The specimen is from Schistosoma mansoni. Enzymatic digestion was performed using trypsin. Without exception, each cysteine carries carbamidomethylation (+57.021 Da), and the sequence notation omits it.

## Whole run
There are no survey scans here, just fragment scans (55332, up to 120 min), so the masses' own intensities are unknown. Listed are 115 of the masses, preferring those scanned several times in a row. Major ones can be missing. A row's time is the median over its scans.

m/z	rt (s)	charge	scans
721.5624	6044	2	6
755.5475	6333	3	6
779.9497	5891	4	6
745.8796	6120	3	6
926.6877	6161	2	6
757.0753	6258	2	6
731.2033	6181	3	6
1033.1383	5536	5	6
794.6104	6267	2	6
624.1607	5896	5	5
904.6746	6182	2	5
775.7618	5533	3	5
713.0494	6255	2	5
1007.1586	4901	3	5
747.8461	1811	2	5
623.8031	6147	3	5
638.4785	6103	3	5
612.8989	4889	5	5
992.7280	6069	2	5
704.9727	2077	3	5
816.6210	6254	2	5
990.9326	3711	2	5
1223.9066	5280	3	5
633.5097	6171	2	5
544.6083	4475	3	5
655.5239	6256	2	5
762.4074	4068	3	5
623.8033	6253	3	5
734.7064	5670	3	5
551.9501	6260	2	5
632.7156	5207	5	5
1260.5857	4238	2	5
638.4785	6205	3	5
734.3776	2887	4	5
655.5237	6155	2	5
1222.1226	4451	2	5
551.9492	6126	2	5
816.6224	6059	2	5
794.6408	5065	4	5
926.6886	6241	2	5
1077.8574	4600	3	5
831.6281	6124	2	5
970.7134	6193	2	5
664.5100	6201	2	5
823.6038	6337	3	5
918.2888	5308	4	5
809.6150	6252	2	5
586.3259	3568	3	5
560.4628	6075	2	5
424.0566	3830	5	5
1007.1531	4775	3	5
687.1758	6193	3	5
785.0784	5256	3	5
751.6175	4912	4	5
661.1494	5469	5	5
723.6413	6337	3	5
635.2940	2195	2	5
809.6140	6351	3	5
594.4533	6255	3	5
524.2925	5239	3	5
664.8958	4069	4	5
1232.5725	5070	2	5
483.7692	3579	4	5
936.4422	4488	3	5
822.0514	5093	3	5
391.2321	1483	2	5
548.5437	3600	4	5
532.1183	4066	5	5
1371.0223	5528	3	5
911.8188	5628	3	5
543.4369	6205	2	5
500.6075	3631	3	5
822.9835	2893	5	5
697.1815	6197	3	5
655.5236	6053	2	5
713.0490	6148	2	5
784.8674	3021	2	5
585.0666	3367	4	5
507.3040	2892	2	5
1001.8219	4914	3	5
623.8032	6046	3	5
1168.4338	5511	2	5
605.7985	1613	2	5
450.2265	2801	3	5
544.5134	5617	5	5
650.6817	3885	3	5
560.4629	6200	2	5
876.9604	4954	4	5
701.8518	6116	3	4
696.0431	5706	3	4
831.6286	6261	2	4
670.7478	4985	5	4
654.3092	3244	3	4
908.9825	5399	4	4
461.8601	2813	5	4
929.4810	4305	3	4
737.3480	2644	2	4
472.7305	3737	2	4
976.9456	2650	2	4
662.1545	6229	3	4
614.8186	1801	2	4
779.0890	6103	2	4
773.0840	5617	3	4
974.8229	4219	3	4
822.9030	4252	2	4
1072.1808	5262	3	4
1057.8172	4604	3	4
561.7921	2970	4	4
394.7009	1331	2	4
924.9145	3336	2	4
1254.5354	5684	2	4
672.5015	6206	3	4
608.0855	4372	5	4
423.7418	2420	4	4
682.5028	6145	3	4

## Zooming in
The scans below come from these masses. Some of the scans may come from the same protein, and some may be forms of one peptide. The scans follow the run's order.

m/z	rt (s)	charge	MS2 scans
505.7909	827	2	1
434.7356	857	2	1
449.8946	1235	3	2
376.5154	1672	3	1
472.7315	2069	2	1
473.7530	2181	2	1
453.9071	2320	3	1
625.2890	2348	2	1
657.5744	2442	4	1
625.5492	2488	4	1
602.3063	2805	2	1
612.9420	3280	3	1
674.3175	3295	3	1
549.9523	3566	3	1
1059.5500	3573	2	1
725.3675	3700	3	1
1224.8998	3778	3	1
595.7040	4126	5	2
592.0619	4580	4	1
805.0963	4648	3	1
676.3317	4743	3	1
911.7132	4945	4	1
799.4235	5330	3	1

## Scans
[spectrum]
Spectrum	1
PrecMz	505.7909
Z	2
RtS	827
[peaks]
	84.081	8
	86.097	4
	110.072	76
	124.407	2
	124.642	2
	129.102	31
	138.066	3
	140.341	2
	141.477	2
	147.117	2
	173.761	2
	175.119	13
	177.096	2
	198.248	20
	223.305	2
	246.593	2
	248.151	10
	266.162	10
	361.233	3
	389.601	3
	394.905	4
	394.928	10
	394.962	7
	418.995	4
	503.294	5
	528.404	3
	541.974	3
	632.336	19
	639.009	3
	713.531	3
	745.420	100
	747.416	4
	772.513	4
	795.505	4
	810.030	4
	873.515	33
Peptide call: HKLEEAKR (prob. 0.99)
Protein: Spectrin alpha chain (A0A5K4F8H0)
Assignments: y1 at 175.119, y4 at 503.294, y5 at 632.336, y6 at 745.420, y7 at 873.515, b2 at 266.162, b2-H2O at 248.151, b3-H2O at 361.233, K-NH3 immonium at 84.081, L/I immonium at 86.097, H immonium at 110.072

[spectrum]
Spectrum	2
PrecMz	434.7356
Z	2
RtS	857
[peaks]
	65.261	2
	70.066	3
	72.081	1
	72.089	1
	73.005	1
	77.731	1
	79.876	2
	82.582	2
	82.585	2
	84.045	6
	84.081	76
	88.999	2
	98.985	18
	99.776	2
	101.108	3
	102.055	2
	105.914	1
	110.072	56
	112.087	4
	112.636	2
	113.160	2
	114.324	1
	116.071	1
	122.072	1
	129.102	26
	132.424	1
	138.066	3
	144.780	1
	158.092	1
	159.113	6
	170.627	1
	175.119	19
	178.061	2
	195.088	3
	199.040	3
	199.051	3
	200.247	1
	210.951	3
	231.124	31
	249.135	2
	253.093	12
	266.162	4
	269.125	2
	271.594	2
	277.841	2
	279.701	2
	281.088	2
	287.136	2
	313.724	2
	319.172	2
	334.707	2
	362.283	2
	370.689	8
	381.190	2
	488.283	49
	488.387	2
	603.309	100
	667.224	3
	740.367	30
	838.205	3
Peptide call: KHDALER (prob. 0.98)
Protein: Spectrin alpha chain (A0A5K4F8H0)
Assignments: y1 at 175.119, y4 at 488.283, y5 at 603.309, y6 at 740.367, y6++ at 370.689, b2 at 266.162, b3 at 381.190, y1-NH3 at 158.092, y2-NH3 at 287.136, b2-NH3 at 249.135, a1 at 101.108, int(HD) at 253.093, E-H2O immonium at 84.045, K-NH3 immonium at 84.081, E immonium at 102.055, H immonium at 110.072, R-NH3 immonium at 112.087

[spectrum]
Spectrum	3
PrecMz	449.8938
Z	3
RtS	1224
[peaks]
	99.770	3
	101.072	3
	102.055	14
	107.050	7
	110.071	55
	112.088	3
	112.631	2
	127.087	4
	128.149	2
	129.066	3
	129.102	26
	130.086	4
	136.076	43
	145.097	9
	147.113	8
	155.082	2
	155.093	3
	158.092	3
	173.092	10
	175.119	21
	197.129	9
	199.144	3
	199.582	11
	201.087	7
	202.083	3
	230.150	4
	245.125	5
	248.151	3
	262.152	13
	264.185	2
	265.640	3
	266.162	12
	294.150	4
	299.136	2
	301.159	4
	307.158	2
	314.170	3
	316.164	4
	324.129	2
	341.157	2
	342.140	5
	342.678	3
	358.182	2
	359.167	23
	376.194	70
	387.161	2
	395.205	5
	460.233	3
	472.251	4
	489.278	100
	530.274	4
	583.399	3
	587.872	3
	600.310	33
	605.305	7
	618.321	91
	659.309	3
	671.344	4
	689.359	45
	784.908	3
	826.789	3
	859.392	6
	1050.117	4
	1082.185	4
Peptide call: HKEYTAEINSR (prob. 0.98)
Protein: Spectrin alpha chain (A0A5K4F8H0)
Assignments: y1 at 175.119, y2 at 262.152, y3 at 376.194, y4 at 489.278, y5 at 618.321, y6 at 689.359, b2 at 266.162, b3 at 395.205, b5 at 659.309, b7 at 859.392, y1-NH3 at 158.092, y2-NH3 at 245.125, y3-H2O at 358.182, y3-NH3 at 359.167, y4-NH3 at 472.251, y5-H2O at 600.310, y6-H2O at 671.344, b2-H2O at 248.151, int(TA-CO) at 145.097, int(TA-H2O) at 155.082, int(TA) at 173.092, int(AE) at 201.087, int(NS) at 202.083, int(AEI) at 314.170, E immonium at 102.055, H immonium at 110.071, R-NH3 immonium at 112.088, Y immonium at 136.076

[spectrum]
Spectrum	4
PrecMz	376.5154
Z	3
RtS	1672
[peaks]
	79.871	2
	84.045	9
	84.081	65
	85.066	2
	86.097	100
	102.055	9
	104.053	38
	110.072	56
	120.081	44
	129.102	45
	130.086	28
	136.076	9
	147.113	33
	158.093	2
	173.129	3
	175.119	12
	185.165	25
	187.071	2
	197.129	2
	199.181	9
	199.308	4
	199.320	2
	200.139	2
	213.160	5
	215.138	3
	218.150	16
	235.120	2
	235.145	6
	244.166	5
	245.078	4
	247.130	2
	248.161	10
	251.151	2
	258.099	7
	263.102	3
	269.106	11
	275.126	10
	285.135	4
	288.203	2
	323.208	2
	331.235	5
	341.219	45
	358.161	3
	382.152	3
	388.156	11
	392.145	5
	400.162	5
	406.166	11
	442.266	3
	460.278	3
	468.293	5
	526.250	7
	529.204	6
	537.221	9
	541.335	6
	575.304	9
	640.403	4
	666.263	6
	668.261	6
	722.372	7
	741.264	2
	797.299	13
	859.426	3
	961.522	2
Peptide call: MHHFDELAK (prob. 0.99)
Protein: Spectrin alpha chain (A0A5K4F8H0)
Assignments: y1 at 147.113, y2 at 218.150, y3 at 331.235, y4 at 460.278, y5 at 575.304, y6 at 722.372, y7 at 859.426, b2 at 269.106, b3 at 406.166, b5 at 668.261, b6 at 797.299, y1-H2O at 129.102, y1-NH3 at 130.086, y2-H2O at 200.139, y4-H2O at 442.266, b3-H2O at 388.156, int(DE) at 245.078, int(HH-CO) at 247.130, int(FD) at 263.102, int(HH) at 275.126, int(HF) at 285.135, int(DEL) at 358.161, int(FDE) at 392.145, int(HFD) at 400.162, int(HFDE) at 529.204, int(HHFD) at 537.221, E-H2O immonium at 84.045, K-NH3 immonium at 84.081, L/I immonium at 86.097, E immonium at 102.055, M immonium at 104.053, H immonium at 110.072, F immonium at 120.081

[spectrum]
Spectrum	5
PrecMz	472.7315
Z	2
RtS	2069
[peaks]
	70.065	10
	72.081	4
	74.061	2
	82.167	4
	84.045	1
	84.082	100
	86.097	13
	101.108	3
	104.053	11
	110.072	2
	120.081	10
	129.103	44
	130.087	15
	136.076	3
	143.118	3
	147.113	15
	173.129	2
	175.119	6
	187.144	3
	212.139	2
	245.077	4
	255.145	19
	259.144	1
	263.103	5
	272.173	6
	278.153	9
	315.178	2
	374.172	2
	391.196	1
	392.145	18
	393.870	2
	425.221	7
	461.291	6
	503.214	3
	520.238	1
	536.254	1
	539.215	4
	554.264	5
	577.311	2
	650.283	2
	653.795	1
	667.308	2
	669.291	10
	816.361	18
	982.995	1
Peptide call: KFDEFMK (prob. 0.99)
Protein: Spectrin alpha chain (A0A5K4F8H0)
Assignments: y1 at 147.113, y2 at 278.153, y3 at 425.221, y4 at 554.264, y5 at 669.291, y6 at 816.361, b3 at 391.196, b4 at 520.238, b5 at 667.308, y1-H2O at 129.103, y1-NH3 at 130.087, y4-H2O at 536.254, b2-NH3 at 259.144, b3-NH3 at 374.172, b4-NH3 at 503.214, b5-NH3 at 650.283, a1 at 101.108, int(FDE) at 392.145, int(FDEF) at 539.215, E-H2O immonium at 84.045, K-NH3 immonium at 84.082, M immonium at 104.053, F immonium at 120.081

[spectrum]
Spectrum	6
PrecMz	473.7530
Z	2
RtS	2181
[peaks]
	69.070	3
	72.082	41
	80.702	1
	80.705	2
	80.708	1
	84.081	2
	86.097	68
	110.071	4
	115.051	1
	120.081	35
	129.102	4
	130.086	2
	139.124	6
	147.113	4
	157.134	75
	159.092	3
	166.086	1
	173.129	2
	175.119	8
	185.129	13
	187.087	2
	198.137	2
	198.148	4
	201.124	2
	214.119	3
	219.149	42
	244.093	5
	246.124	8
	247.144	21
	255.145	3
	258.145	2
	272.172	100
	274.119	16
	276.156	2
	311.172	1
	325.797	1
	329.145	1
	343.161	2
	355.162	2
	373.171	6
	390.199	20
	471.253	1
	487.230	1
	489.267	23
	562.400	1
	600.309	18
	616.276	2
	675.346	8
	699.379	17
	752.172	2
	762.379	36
Peptide call: AISWVNEK (prob. 0.99)
Protein: Spectrin alpha chain (A0A5K4F8H0)
Assignments: y1 at 147.113, y2 at 276.156, y3 at 390.199, y4 at 489.267, y5 at 675.346, y6 at 762.379, b2 at 185.129, y1-H2O at 129.102, y1-NH3 at 130.086, y2-H2O at 258.145, y3-NH3 at 373.171, y4-H2O at 471.253, a2 at 157.134, int(IS-CO) at 173.129, int(IS) at 201.124, int(VN) at 214.119, int(NE) at 244.093, int(SW-CO) at 246.124, int(SW) at 274.119, int(VNE) at 343.161, int(SWVN) at 487.230, V immonium at 72.082, K-NH3 immonium at 84.081, L/I immonium at 86.097, W immonium at 159.092

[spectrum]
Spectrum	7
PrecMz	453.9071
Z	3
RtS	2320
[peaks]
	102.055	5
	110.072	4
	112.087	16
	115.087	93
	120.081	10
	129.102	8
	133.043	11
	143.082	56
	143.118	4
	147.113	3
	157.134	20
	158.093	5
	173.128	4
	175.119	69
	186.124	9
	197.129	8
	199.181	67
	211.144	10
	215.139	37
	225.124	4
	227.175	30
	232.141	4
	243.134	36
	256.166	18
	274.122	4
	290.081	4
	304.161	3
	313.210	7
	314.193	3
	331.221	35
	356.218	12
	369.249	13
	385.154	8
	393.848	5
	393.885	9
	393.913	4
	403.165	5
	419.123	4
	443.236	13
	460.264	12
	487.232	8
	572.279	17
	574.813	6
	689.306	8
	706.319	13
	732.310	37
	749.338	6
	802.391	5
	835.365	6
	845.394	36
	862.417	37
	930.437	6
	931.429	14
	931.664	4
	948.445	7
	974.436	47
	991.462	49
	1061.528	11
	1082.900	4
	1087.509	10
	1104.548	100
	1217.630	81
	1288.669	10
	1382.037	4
Peptide call: AALLELCEERR (prob. 0.99)
Protein: Spectrin alpha chain (A0A5K4F8H0)
Assignments: y1 at 175.119, y2 at 331.221, y3 at 460.264, y5 at 749.338, y6 at 862.417, y7 at 991.462, y8 at 1104.548, y9 at 1217.630, y10 at 1288.669, b2 at 143.082, b3 at 256.166, b4 at 369.249, y1-NH3 at 158.093, y2-H2O at 313.210, y2-NH3 at 314.193, y3-NH3 at 443.236, y4-NH3 at 572.279, y5-NH3 at 732.310, y6-NH3 at 845.394, y7-NH3 at 974.436, y7-H2O++ at 487.232, a2 at 115.087, int(LL-CO) at 199.181, int(LE-CO) at 215.139, int(LE-H2O) at 225.124, int(LL) at 227.175, int(LE) at 243.134, int(LC) at 274.122, int(CE) at 290.081, int(LLE) at 356.218, int(ELC-H2O) at 385.154, int(ELC) at 403.165, int(CEE) at 419.123, E immonium at 102.055, R-NH3 immonium at 112.087, C(cam) immonium at 133.043

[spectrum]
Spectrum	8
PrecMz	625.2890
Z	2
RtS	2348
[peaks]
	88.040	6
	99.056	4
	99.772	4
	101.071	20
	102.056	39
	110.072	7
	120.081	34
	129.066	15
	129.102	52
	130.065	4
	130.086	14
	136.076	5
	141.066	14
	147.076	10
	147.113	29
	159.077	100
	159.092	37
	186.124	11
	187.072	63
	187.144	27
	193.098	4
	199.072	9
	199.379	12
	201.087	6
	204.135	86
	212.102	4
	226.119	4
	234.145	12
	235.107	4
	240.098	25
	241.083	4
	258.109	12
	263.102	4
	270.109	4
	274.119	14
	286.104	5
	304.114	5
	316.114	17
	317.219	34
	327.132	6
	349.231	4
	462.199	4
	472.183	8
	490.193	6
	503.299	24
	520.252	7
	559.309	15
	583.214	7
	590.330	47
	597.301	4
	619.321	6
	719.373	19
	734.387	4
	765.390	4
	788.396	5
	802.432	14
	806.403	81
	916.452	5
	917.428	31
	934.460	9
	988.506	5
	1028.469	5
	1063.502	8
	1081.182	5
Peptide call: DAEQSESWIGK (prob. 0.99)
Protein: Spectrin alpha chain (A0A5K4F8H0)
Assignments: y1 at 147.113, y2 at 204.135, y3 at 317.219, y4 at 503.299, y5 at 590.330, y6 at 719.373, y7 at 806.403, y8 at 934.460, y9 at 1063.502, b2 at 187.072, b3 at 316.114, y1-H2O at 129.102, y1-NH3 at 130.086, y2-H2O at 186.124, y7-H2O at 788.396, y8-H2O at 916.452, a1 at 88.040, a2 at 159.077, int(AE) at 201.087, int(EQ-H2O) at 240.098, int(EQ) at 258.109, int(SW) at 274.119, int(SES-H2O) at 286.104, int(SES) at 304.114, int(SESW) at 490.193, Q immonium at 101.071, E immonium at 102.056, W immonium at 159.092

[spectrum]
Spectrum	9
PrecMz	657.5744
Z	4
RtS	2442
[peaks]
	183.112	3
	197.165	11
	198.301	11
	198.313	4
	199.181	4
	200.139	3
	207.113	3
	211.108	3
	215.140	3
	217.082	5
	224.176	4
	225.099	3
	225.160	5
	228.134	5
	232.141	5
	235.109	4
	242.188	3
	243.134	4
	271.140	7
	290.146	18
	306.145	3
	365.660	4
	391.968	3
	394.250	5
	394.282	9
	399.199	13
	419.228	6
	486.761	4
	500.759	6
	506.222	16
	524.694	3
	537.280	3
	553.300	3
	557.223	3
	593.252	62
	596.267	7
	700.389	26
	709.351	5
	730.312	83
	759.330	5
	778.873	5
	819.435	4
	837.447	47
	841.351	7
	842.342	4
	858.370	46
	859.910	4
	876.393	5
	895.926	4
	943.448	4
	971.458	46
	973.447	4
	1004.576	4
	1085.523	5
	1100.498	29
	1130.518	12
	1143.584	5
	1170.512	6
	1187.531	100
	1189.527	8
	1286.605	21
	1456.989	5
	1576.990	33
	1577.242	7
Peptide call: KLIETDHYAAAQVSELQHSSEDR (prob. 0.99)
Protein: Spectrin alpha chain (A0A5K4F8H0)
Assignments: y2 at 290.146, y4 at 506.222, y5 at 593.252, y6 at 730.312, y6++ at 365.660, y7 at 858.370, y8 at 971.458, y9 at 1100.498, y10 at 1187.531, y11 at 1286.605, y14++ at 778.873, y16++ at 895.926, b2 at 242.188, b6 at 700.389, b7 at 837.447, b7++ at 419.228, b8++ at 500.759, y7-NH3 at 841.351, y10-NH3 at 1170.512, b2-H2O at 224.176, b2-NH3 at 225.160, b7-H2O at 819.435, int(QV-CO) at 200.139, int(YA-CO) at 207.113, int(IE-CO) at 215.140, int(TD) at 217.082, int(HS) at 225.099, int(QV) at 228.134, int(YA) at 235.109, int(IE) at 243.134, int(AAQ) at 271.140, int(YAA) at 306.145

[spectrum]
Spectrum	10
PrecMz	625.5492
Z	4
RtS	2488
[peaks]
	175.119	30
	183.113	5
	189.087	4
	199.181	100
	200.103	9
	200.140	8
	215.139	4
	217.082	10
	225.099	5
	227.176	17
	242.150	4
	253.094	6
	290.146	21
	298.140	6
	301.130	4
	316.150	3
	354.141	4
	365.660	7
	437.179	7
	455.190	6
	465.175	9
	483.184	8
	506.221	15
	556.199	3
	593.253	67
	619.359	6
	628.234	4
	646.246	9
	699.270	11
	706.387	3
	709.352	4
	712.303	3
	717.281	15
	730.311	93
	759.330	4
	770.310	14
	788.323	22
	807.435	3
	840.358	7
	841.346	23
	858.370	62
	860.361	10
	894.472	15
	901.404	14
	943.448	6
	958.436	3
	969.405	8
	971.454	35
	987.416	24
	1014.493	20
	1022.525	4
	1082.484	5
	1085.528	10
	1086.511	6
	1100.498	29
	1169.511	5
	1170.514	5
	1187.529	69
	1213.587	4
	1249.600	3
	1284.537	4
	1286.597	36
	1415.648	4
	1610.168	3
Compared with scan 9, this peptide measures about 128.10 Da lighter. The peaks in common include that scan's y5, y6, y6++, y7, y8, y9, y10 and y11. Shifted by that mass: that scan's b7 to 709.352 (b6 here).
Peptide call: LIETDHYAAAQVSELQHSSEDR (prob. 0.99)
Protein: Spectrin alpha chain (A0A5K4F8H0)
Assignments: y1 at 175.119, y2 at 290.146, y4 at 506.221, y5 at 593.253, y6 at 730.311, y6++ at 365.660, y7 at 858.370, y8 at 971.454, y9 at 1100.498, y10 at 1187.529, y11 at 1286.597, b2 at 227.176, b6 at 709.352, b8 at 943.448, b9 at 1014.493, b10 at 1085.528, b11 at 1213.587, y6-H2O at 712.303, y7-H2O at 840.358, y7-NH3 at 841.346, y9-H2O at 1082.484, y10-H2O at 1169.511, a2 at 199.181, int(TD-CO) at 189.087, int(AQ) at 200.103, int(TD) at 217.082, int(HS) at 225.099, int(LQ) at 242.150, int(DH) at 253.094, int(VSE-H2O) at 298.140, int(HY) at 301.130, int(VSE) at 316.150, int(TDH) at 354.141, int(ETDH) at 483.184, y10-H2O isotope at 1170.514

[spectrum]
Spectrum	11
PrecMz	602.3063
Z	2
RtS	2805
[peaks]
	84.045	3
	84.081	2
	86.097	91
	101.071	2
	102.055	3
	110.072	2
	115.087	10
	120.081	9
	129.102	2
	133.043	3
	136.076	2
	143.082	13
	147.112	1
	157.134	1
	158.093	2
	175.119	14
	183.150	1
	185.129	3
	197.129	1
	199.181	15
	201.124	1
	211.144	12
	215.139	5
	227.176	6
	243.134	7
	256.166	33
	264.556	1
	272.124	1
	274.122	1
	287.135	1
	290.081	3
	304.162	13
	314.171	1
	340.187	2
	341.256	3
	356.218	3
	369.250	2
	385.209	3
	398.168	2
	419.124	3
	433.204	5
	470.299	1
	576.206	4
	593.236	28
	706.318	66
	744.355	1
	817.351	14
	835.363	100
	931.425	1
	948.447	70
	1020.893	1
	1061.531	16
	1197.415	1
Compared with scan 7, the neutral mass is about 156.10 Da lighter. Recurring here: that scan's b2, b3, b4 and y1. Shifted by that mass: scan 7's y3 to 304.162 (y2 here), y5 to 593.236 (y4 here), y6 to 706.318 (y5 here), y7 to 835.363 (y6 here), y8 to 948.447 (y7 here).
Peptide call: AALLELCEER (prob. 0.99)
Protein: Spectrin alpha chain (A0A5K4F8H0)
Assignments: y1 at 175.119, y2 at 304.162, y3 at 433.204, y4 at 593.236, y5 at 706.318, y6 at 835.363, y7 at 948.447, y8 at 1061.531, b2 at 143.082, b3 at 256.166, b4 at 369.250, y1-NH3 at 158.093, y2-NH3 at 287.135, y4-NH3 at 576.206, y6-H2O at 817.351, y7-NH3 at 931.425, a2 at 115.087, a4 at 341.256, int(AL-CO) at 157.134, int(AL) at 185.129, int(LL-CO) at 199.181, int(LE-CO) at 215.139, int(LL) at 227.176, int(LE) at 243.134, int(LC) at 274.122, int(CE) at 290.081, int(LLE) at 356.218, int(CEE) at 419.124, E-H2O immonium at 84.045, L/I immonium at 86.097, E immonium at 102.055, C(cam) immonium at 133.043

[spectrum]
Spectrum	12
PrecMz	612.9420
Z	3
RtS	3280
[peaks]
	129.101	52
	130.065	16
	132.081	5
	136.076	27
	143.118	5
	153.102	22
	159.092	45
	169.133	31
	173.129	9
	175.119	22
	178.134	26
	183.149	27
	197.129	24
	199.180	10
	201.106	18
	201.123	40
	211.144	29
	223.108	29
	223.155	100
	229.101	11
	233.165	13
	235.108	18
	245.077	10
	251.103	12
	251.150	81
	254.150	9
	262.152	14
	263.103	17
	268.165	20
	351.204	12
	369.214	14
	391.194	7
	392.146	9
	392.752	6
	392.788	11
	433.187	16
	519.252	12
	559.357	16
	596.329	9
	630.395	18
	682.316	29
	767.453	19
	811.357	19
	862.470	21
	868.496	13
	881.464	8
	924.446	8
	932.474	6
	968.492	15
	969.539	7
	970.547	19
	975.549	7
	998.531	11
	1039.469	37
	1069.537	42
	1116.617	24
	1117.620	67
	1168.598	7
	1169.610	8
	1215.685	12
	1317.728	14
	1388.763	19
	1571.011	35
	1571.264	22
Peptide call: FDEFMKDLEYQESR (prob. 0.99)
Protein: Spectrin alpha chain (A0A5K4F8H0)
Assignments: y1 at 175.119, y2 at 262.152, y3 at 391.194, y4 at 519.252, y5 at 682.316, y6 at 811.357, y7 at 924.446, y8 at 1039.469, b2 at 263.103, b3 at 392.146, a2 at 235.108, Y immonium at 136.076

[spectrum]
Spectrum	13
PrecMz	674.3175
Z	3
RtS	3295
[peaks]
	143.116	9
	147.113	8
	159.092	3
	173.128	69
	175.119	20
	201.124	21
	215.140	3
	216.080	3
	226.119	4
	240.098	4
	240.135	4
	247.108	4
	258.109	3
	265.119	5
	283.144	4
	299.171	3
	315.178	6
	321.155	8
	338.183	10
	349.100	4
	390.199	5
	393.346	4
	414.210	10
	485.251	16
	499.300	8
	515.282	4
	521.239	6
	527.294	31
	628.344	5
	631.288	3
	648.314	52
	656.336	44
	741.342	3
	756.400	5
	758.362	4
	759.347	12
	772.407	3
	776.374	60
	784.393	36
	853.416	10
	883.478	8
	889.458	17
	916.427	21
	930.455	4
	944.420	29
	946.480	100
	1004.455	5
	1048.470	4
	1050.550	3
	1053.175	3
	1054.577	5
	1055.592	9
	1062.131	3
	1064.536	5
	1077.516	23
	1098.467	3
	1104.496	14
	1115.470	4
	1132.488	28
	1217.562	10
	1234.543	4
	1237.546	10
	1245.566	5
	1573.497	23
Peptide call: REQLEQCMGLQYFYR (prob. 0.99)
Protein: Spectrin alpha chain (A0A5K4F8H0)
Assignments: y1 at 175.119, y2 at 338.183, y3 at 485.251, y4 at 648.314, y5 at 776.374, y6 at 889.458, y7 at 946.480, y8 at 1077.516, y9 at 1237.546, b3 at 414.210, b4 at 527.294, b5 at 656.336, b6 at 784.393, b7 at 944.420, b9 at 1132.488, b10 at 1245.566, y2-NH3 at 321.155, y4-NH3 at 631.288, y5-NH3 at 759.347, b9-NH3 at 1115.470, a4 at 499.300, a5 at 628.344, a6 at 756.400, a7 at 916.427, a9 at 1104.496, int(EQ-H2O) at 240.098, int(EQ) at 258.109, int(GLQ) at 299.171, int(CMG) at 349.100

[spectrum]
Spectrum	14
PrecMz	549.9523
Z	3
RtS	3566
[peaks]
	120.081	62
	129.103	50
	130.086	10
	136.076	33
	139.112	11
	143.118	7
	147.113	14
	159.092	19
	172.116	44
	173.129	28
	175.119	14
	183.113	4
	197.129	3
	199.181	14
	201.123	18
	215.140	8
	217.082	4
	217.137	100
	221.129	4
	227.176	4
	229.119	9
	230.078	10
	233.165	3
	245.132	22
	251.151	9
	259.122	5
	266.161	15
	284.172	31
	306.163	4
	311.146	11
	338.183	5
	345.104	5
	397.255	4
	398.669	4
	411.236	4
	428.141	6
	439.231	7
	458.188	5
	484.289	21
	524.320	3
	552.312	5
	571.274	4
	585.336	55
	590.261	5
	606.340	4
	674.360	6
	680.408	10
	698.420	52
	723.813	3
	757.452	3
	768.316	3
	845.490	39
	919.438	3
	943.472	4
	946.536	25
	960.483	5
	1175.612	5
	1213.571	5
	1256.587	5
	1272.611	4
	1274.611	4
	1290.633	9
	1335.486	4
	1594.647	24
Peptide call: MLLDNDTFLTSLHK (prob. 0.99)
Protein: Signal recognition particle 14 kDa protein (A0A5K4F065)
Assignments: y1 at 147.113, y2 at 284.172, y3 at 397.255, y4 at 484.289, y5 at 585.336, y6 at 698.420, y7 at 845.490, y8 at 946.536, y10 at 1175.612, y11 at 1290.633, b2 at 245.132, y1-H2O at 129.103, y1-NH3 at 130.086, y2-H2O at 266.161, y6-H2O at 680.408, a2 at 217.137, int(SL-CO) at 173.129, int(SL-H2O) at 183.113, int(LT-H2O) at 197.129, int(LL-CO) at 199.181, int(SL) at 201.123, int(LT) at 215.140, int(DT) at 217.082, int(LL) at 227.176, int(LD) at 229.119, int(DN) at 230.078, int(LH) at 251.151, int(SLH) at 338.183, int(DND) at 345.104, int(TSLH) at 439.231, int(LDND) at 458.188, F immonium at 120.081

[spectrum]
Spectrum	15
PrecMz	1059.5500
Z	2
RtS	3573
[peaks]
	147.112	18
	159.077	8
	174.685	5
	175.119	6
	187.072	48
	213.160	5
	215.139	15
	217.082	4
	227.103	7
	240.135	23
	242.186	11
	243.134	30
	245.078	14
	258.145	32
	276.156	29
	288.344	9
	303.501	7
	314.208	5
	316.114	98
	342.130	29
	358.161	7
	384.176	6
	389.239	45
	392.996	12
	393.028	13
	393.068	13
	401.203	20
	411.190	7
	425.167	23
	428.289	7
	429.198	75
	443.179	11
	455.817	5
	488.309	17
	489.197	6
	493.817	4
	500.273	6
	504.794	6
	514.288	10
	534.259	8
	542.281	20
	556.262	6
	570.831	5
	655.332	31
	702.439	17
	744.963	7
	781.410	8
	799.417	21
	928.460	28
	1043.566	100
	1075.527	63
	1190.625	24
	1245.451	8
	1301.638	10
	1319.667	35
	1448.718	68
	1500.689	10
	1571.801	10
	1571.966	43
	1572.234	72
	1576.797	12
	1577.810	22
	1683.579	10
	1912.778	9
Peptide call: ADELLKEEFPEDTLVIEK (prob. 0.99)
Protein: Spectrin alpha chain (A0A5K4F8H0)
Assignments: y1 at 147.112, y2 at 276.156, y3 at 389.239, y4 at 488.309, y6 at 702.439, y9 at 1043.566, y10 at 1190.625, y11 at 1319.667, y12 at 1448.718, y13 at 1576.797, b2 at 187.072, b3 at 316.114, b4 at 429.198, b5 at 542.281, b7 at 799.417, b8 at 928.460, b9 at 1075.527, b11 at 1301.638, y2-H2O at 258.145, b4-H2O at 411.190, b7-H2O at 781.410, b13-NH3 at 1500.689, a2 at 159.077, a4 at 401.203, a5 at 514.288, int(LV) at 213.160, int(TL) at 215.139, int(DT) at 217.082, int(PE) at 227.103, int(LK) at 242.186, int(EL) at 243.134, int(DE) at 245.078, int(TLV) at 314.208, int(PED) at 342.130, int(DEL) at 358.161, int(PEDT) at 443.179, int(FPED) at 489.197, int(LKEE) at 500.273, int(KEEF) at 534.259, int(PEDTL) at 556.262, int(PEDTLV) at 655.332, y13 isotope at 1577.810

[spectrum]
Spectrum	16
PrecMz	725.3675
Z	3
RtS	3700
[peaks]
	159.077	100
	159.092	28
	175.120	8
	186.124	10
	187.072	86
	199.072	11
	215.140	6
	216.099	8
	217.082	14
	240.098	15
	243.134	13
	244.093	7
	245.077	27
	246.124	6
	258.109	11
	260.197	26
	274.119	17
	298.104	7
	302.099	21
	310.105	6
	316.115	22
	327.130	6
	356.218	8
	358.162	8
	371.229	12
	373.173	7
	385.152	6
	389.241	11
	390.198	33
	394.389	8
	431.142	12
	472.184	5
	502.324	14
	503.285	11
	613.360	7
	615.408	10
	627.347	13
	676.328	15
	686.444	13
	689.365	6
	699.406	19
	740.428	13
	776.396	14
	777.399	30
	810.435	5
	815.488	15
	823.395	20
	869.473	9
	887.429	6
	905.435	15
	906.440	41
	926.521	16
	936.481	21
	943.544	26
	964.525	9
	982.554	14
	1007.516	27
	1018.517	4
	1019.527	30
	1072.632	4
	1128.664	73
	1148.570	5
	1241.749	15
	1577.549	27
Relative to scan 8, the neutral mass is about 924.52 Da heavier. The peaks in common include that scan's b2 and b3. Shifted by that mass: that scan's y2 to 1128.664 (y10 here), y3 to 1241.749 (y11 here).
Peptide call: DAEQSESWIGKQEALLEIK (prob. 0.90)
Protein: Spectrin alpha chain (A0A5K4F8H0)
Assignments: y2 at 260.197, y3 at 389.241, y4 at 502.324, y5 at 615.408, y6 at 686.444, y7 at 815.488, y8 at 943.544, y10 at 1128.664, y11 at 1241.749, b2 at 187.072, b3 at 316.115, y3-H2O at 371.229, y8-NH3 at 926.521, b3-H2O at 298.104, a2 at 159.077, int(GK) at 186.124, int(SE-H2O) at 199.072, int(LE-CO) at 215.140, int(QS) at 216.099, int(SE) at 217.082, int(EQ-H2O) at 240.098, int(LE) at 243.134, int(SW-CO) at 246.124, int(EQ) at 258.109, int(SW) at 274.119, int(LLE) at 356.218, W immonium at 159.092

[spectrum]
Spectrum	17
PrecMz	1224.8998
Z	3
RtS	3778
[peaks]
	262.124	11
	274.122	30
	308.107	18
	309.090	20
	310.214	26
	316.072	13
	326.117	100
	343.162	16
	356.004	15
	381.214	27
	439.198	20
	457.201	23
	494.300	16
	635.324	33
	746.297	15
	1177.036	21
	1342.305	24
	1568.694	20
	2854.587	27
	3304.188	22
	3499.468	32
Peptide call: not identified

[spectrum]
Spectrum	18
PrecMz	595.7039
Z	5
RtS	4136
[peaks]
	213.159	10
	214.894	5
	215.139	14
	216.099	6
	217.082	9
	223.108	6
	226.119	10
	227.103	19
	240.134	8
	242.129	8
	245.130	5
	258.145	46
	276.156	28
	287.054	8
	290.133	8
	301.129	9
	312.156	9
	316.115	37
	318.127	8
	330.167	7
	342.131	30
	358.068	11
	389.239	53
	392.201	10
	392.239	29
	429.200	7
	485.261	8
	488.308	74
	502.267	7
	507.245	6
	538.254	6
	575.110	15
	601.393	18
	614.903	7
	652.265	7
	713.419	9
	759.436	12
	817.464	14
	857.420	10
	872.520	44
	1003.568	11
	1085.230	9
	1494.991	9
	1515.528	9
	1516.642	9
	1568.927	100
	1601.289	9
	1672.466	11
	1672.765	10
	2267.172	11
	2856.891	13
Against scan 15, the neutral mass is about 856.40 Da heavier. Recurring here: that scan's y2, y3 and y4.
Peptide call: AEDIYHKADELLKEEFPEDTLVIEK (prob. 0.90)
Protein: Spectrin alpha chain (A0A5K4F8H0)
Assignments: y2 at 276.156, y3 at 389.239, y4 at 488.308, y5 at 601.393, y7 at 817.464, b3 at 316.115, b4 at 429.200, b7 at 857.420, y2-H2O at 258.145, int(DTL-H2O) at 312.156, int(DTL) at 330.167, int(PED) at 342.131

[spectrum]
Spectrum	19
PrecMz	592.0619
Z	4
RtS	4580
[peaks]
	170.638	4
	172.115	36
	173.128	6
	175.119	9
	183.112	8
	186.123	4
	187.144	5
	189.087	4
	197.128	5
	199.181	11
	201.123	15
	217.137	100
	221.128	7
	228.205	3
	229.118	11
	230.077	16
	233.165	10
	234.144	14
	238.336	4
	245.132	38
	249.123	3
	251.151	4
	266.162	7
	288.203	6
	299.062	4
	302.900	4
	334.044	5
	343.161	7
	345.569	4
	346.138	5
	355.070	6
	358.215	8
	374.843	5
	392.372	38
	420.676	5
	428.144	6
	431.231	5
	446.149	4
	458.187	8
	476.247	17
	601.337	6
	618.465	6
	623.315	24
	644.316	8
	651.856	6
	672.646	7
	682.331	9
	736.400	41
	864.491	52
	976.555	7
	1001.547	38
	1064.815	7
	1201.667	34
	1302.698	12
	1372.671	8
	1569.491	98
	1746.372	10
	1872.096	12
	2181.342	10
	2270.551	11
Relative to scan 14, the neutral mass is about 717.38 Da heavier. The peaks in common include scan 14's b2. Moved by the same mass: scan 14's y1 to 864.491 (y7 here), y2 to 1001.547 (y8 here), y4 to 1201.667 (y10 here), y5 to 1302.698 (y11 here).
Peptide call: MLLDNDTFLTSLHKLFNQSK (prob. 0.99)
Protein: Signal recognition particle 14 kDa protein (A0A5K4F065)
Assignments: y2 at 234.144, y4 at 476.247, y5 at 623.315, y6 at 736.400, y7 at 864.491, y8 at 1001.547, y10 at 1201.667, y10++ at 601.337, y11 at 1302.698, y11++ at 651.856, b2 at 245.132, b3 at 358.215, a2 at 217.137, int(SL-CO) at 173.128, int(SL-H2O) at 183.112, int(TS) at 189.087, int(SL) at 201.123, int(TF-CO) at 221.128, int(LD) at 229.118, int(DN) at 230.077, int(TF) at 249.123, int(LH) at 251.151, int(HK) at 266.162, int(LDN) at 343.161, int(DNDT) at 446.149, int(LDND) at 458.187

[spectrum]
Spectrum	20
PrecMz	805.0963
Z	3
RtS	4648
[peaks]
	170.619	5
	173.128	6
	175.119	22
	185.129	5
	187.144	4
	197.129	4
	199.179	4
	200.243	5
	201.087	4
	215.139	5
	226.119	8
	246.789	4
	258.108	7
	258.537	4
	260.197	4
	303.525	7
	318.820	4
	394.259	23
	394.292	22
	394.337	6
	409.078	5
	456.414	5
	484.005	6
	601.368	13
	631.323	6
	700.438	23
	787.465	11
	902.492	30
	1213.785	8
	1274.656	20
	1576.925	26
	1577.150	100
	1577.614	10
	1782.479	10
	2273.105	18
Peptide call: QEALLEIKDVGDSLDSVEALIR (prob. 0.90)
Protein: Spectrin alpha chain (A0A5K4F8H0)
Assignments: y1 at 175.119, y5 at 601.368, y6 at 700.438, y7 at 787.465, y8 at 902.492, y12 at 1274.656, b2 at 258.108

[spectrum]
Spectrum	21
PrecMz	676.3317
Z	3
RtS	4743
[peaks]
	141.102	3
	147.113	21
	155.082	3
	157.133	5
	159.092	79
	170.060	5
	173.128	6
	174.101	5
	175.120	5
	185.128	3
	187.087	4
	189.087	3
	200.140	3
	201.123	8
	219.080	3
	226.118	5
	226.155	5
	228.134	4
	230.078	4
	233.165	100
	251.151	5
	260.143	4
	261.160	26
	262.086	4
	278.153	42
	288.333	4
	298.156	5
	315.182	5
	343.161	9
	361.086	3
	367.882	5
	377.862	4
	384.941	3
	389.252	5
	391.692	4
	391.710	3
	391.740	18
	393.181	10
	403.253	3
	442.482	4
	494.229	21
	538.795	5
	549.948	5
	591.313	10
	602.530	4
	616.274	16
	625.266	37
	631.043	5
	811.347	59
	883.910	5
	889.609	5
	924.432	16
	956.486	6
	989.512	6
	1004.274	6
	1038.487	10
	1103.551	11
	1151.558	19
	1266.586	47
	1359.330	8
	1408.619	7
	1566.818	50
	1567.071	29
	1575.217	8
Peptide call: FLADWKDLNIWMTDMK (prob. 0.99)
Protein: Spectrin alpha chain (A0A5K4F8H0)
Assignments: y1 at 147.113, y2 at 278.153, y3 at 393.181, y4 at 494.229, y5 at 625.266, y6 at 811.347, y7 at 924.432, y9 at 1151.558, y10 at 1266.586, y14++ at 883.910, b2 at 261.160, b8 at 989.512, b9 at 1103.551, y2-H2O at 260.143, a2 at 233.165, int(LA-CO) at 157.133, int(LA) at 185.128, int(LN-CO) at 200.140, int(LN) at 228.134, int(WK) at 315.182, int(DLN) at 343.161, W immonium at 159.092

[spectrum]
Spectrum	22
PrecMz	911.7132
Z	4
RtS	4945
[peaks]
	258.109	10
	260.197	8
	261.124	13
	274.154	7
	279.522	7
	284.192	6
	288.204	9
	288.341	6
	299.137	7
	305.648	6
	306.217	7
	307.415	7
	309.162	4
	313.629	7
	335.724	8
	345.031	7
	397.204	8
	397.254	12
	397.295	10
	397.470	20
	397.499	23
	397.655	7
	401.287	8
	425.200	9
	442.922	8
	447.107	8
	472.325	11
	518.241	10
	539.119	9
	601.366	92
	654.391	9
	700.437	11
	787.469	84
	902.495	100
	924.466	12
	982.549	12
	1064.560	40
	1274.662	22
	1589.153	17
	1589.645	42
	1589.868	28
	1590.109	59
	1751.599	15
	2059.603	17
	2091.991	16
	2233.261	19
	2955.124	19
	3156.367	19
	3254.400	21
Against scan 20, the neutral mass is about 1230.56 Da heavier. Shared peaks include that scan's y5, y6, y7, y8 and y12.
Peptide call: DAEQSESWIGKQEALLEIKDVGDSLDSVEALIR (prob. 0.90)
Protein: Spectrin alpha chain (A0A5K4F8H0)
Assignments: y2 at 288.204, y3 at 401.287, y4 at 472.325, y5 at 601.366, y6 at 700.437, y7 at 787.469, y8 at 902.495, y12 at 1274.662

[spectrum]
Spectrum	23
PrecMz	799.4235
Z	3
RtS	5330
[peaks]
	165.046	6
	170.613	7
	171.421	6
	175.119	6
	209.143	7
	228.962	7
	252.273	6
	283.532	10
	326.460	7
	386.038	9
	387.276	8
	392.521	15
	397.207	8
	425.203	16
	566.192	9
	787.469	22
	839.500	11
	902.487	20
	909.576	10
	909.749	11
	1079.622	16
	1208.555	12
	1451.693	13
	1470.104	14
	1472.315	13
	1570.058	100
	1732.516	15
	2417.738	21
Against scan 20, the neutral mass is about 17.02 Da lighter. Shared peaks include that scan's y1, y7 and y8.
Peptide call: [-17.0265]-QEALLEIKDVGDSLDSVEALIR (prob. 0.60)
Protein: Spectrin alpha chain (A0A5K4F8H0), if the peptide is right
Assignments: y1 at 175.119, y7 at 787.469, y8 at 902.487, b4 at 425.203, a4 at 397.207

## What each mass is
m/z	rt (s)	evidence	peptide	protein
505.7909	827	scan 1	HKLEEAKR	Spectrin alpha chain (A0A5K4F8H0)
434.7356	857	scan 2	KHDALER	Spectrin alpha chain (A0A5K4F8H0)
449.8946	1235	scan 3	HKEYTAEINSR	Spectrin alpha chain (A0A5K4F8H0)
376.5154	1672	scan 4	MHHFDELAK	Spectrin alpha chain (A0A5K4F8H0)
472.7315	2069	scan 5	KFDEFMK	Spectrin alpha chain (A0A5K4F8H0)
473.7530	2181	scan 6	AISWVNEK	Spectrin alpha chain (A0A5K4F8H0)
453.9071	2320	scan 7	AALLELCEERR	Spectrin alpha chain (A0A5K4F8H0)
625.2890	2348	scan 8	DAEQSESWIGK	Spectrin alpha chain (A0A5K4F8H0)
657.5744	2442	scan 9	KLIETDHYAAAQVSELQHSSEDR	Spectrin alpha chain (A0A5K4F8H0)
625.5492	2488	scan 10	LIETDHYAAAQVSELQHSSEDR	Spectrin alpha chain (A0A5K4F8H0)
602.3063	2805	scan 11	AALLELCEER	Spectrin alpha chain (A0A5K4F8H0)
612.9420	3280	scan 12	FDEFMKDLEYQESR	Spectrin alpha chain (A0A5K4F8H0)
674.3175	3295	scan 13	REQLEQCMGLQYFYR	Spectrin alpha chain (A0A5K4F8H0)
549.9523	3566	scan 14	MLLDNDTFLTSLHK	Signal recognition particle 14 kDa protein (A0A5K4F065)
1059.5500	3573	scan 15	ADELLKEEFPEDTLVIEK	Spectrin alpha chain (A0A5K4F8H0)
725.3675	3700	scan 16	DAEQSESWIGKQEALLEIK	Spectrin alpha chain (A0A5K4F8H0)
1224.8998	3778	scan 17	unknown	-
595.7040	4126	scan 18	AEDIYHKADELLKEEFPEDTLVIEK	Spectrin alpha chain (A0A5K4F8H0)
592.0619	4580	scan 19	MLLDNDTFLTSLHKLFNQSK	Signal recognition particle 14 kDa protein (A0A5K4F065)
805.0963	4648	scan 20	QEALLEIKDVGDSLDSVEALIR	Spectrin alpha chain (A0A5K4F8H0)
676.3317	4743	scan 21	FLADWKDLNIWMTDMK	Spectrin alpha chain (A0A5K4F8H0)
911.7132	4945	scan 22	DAEQSESWIGKQEALLEIKDVGDSLDSVEALIR	Spectrin alpha chain (A0A5K4F8H0)
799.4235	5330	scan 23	[-17.0265]-QEALLEIKDVGDSLDSVEALIR (uncertain)	Spectrin alpha chain (A0A5K4F8H0), if the peptide is right

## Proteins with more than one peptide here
- Scans 1, 2, 3, 4, 5, 6, 7, 8, 9, 10, 11, 12, 13, 15, 16, 18, 20, 21 and 22: 19 peptides of Spectrin alpha chain (A0A5K4F8H0). These scans cover residues 40-47, 192-231, 269-276, 298-304, 368-383, 405-415, 452-509 and 525-556 of its 2413 residues. Scan 23 may belong here too.
- Scans 14 and 19: 2 peptides of Signal recognition particle 14 kDa protein (A0A5K4F065). These scans cover residues 1-20 of its 119 residues.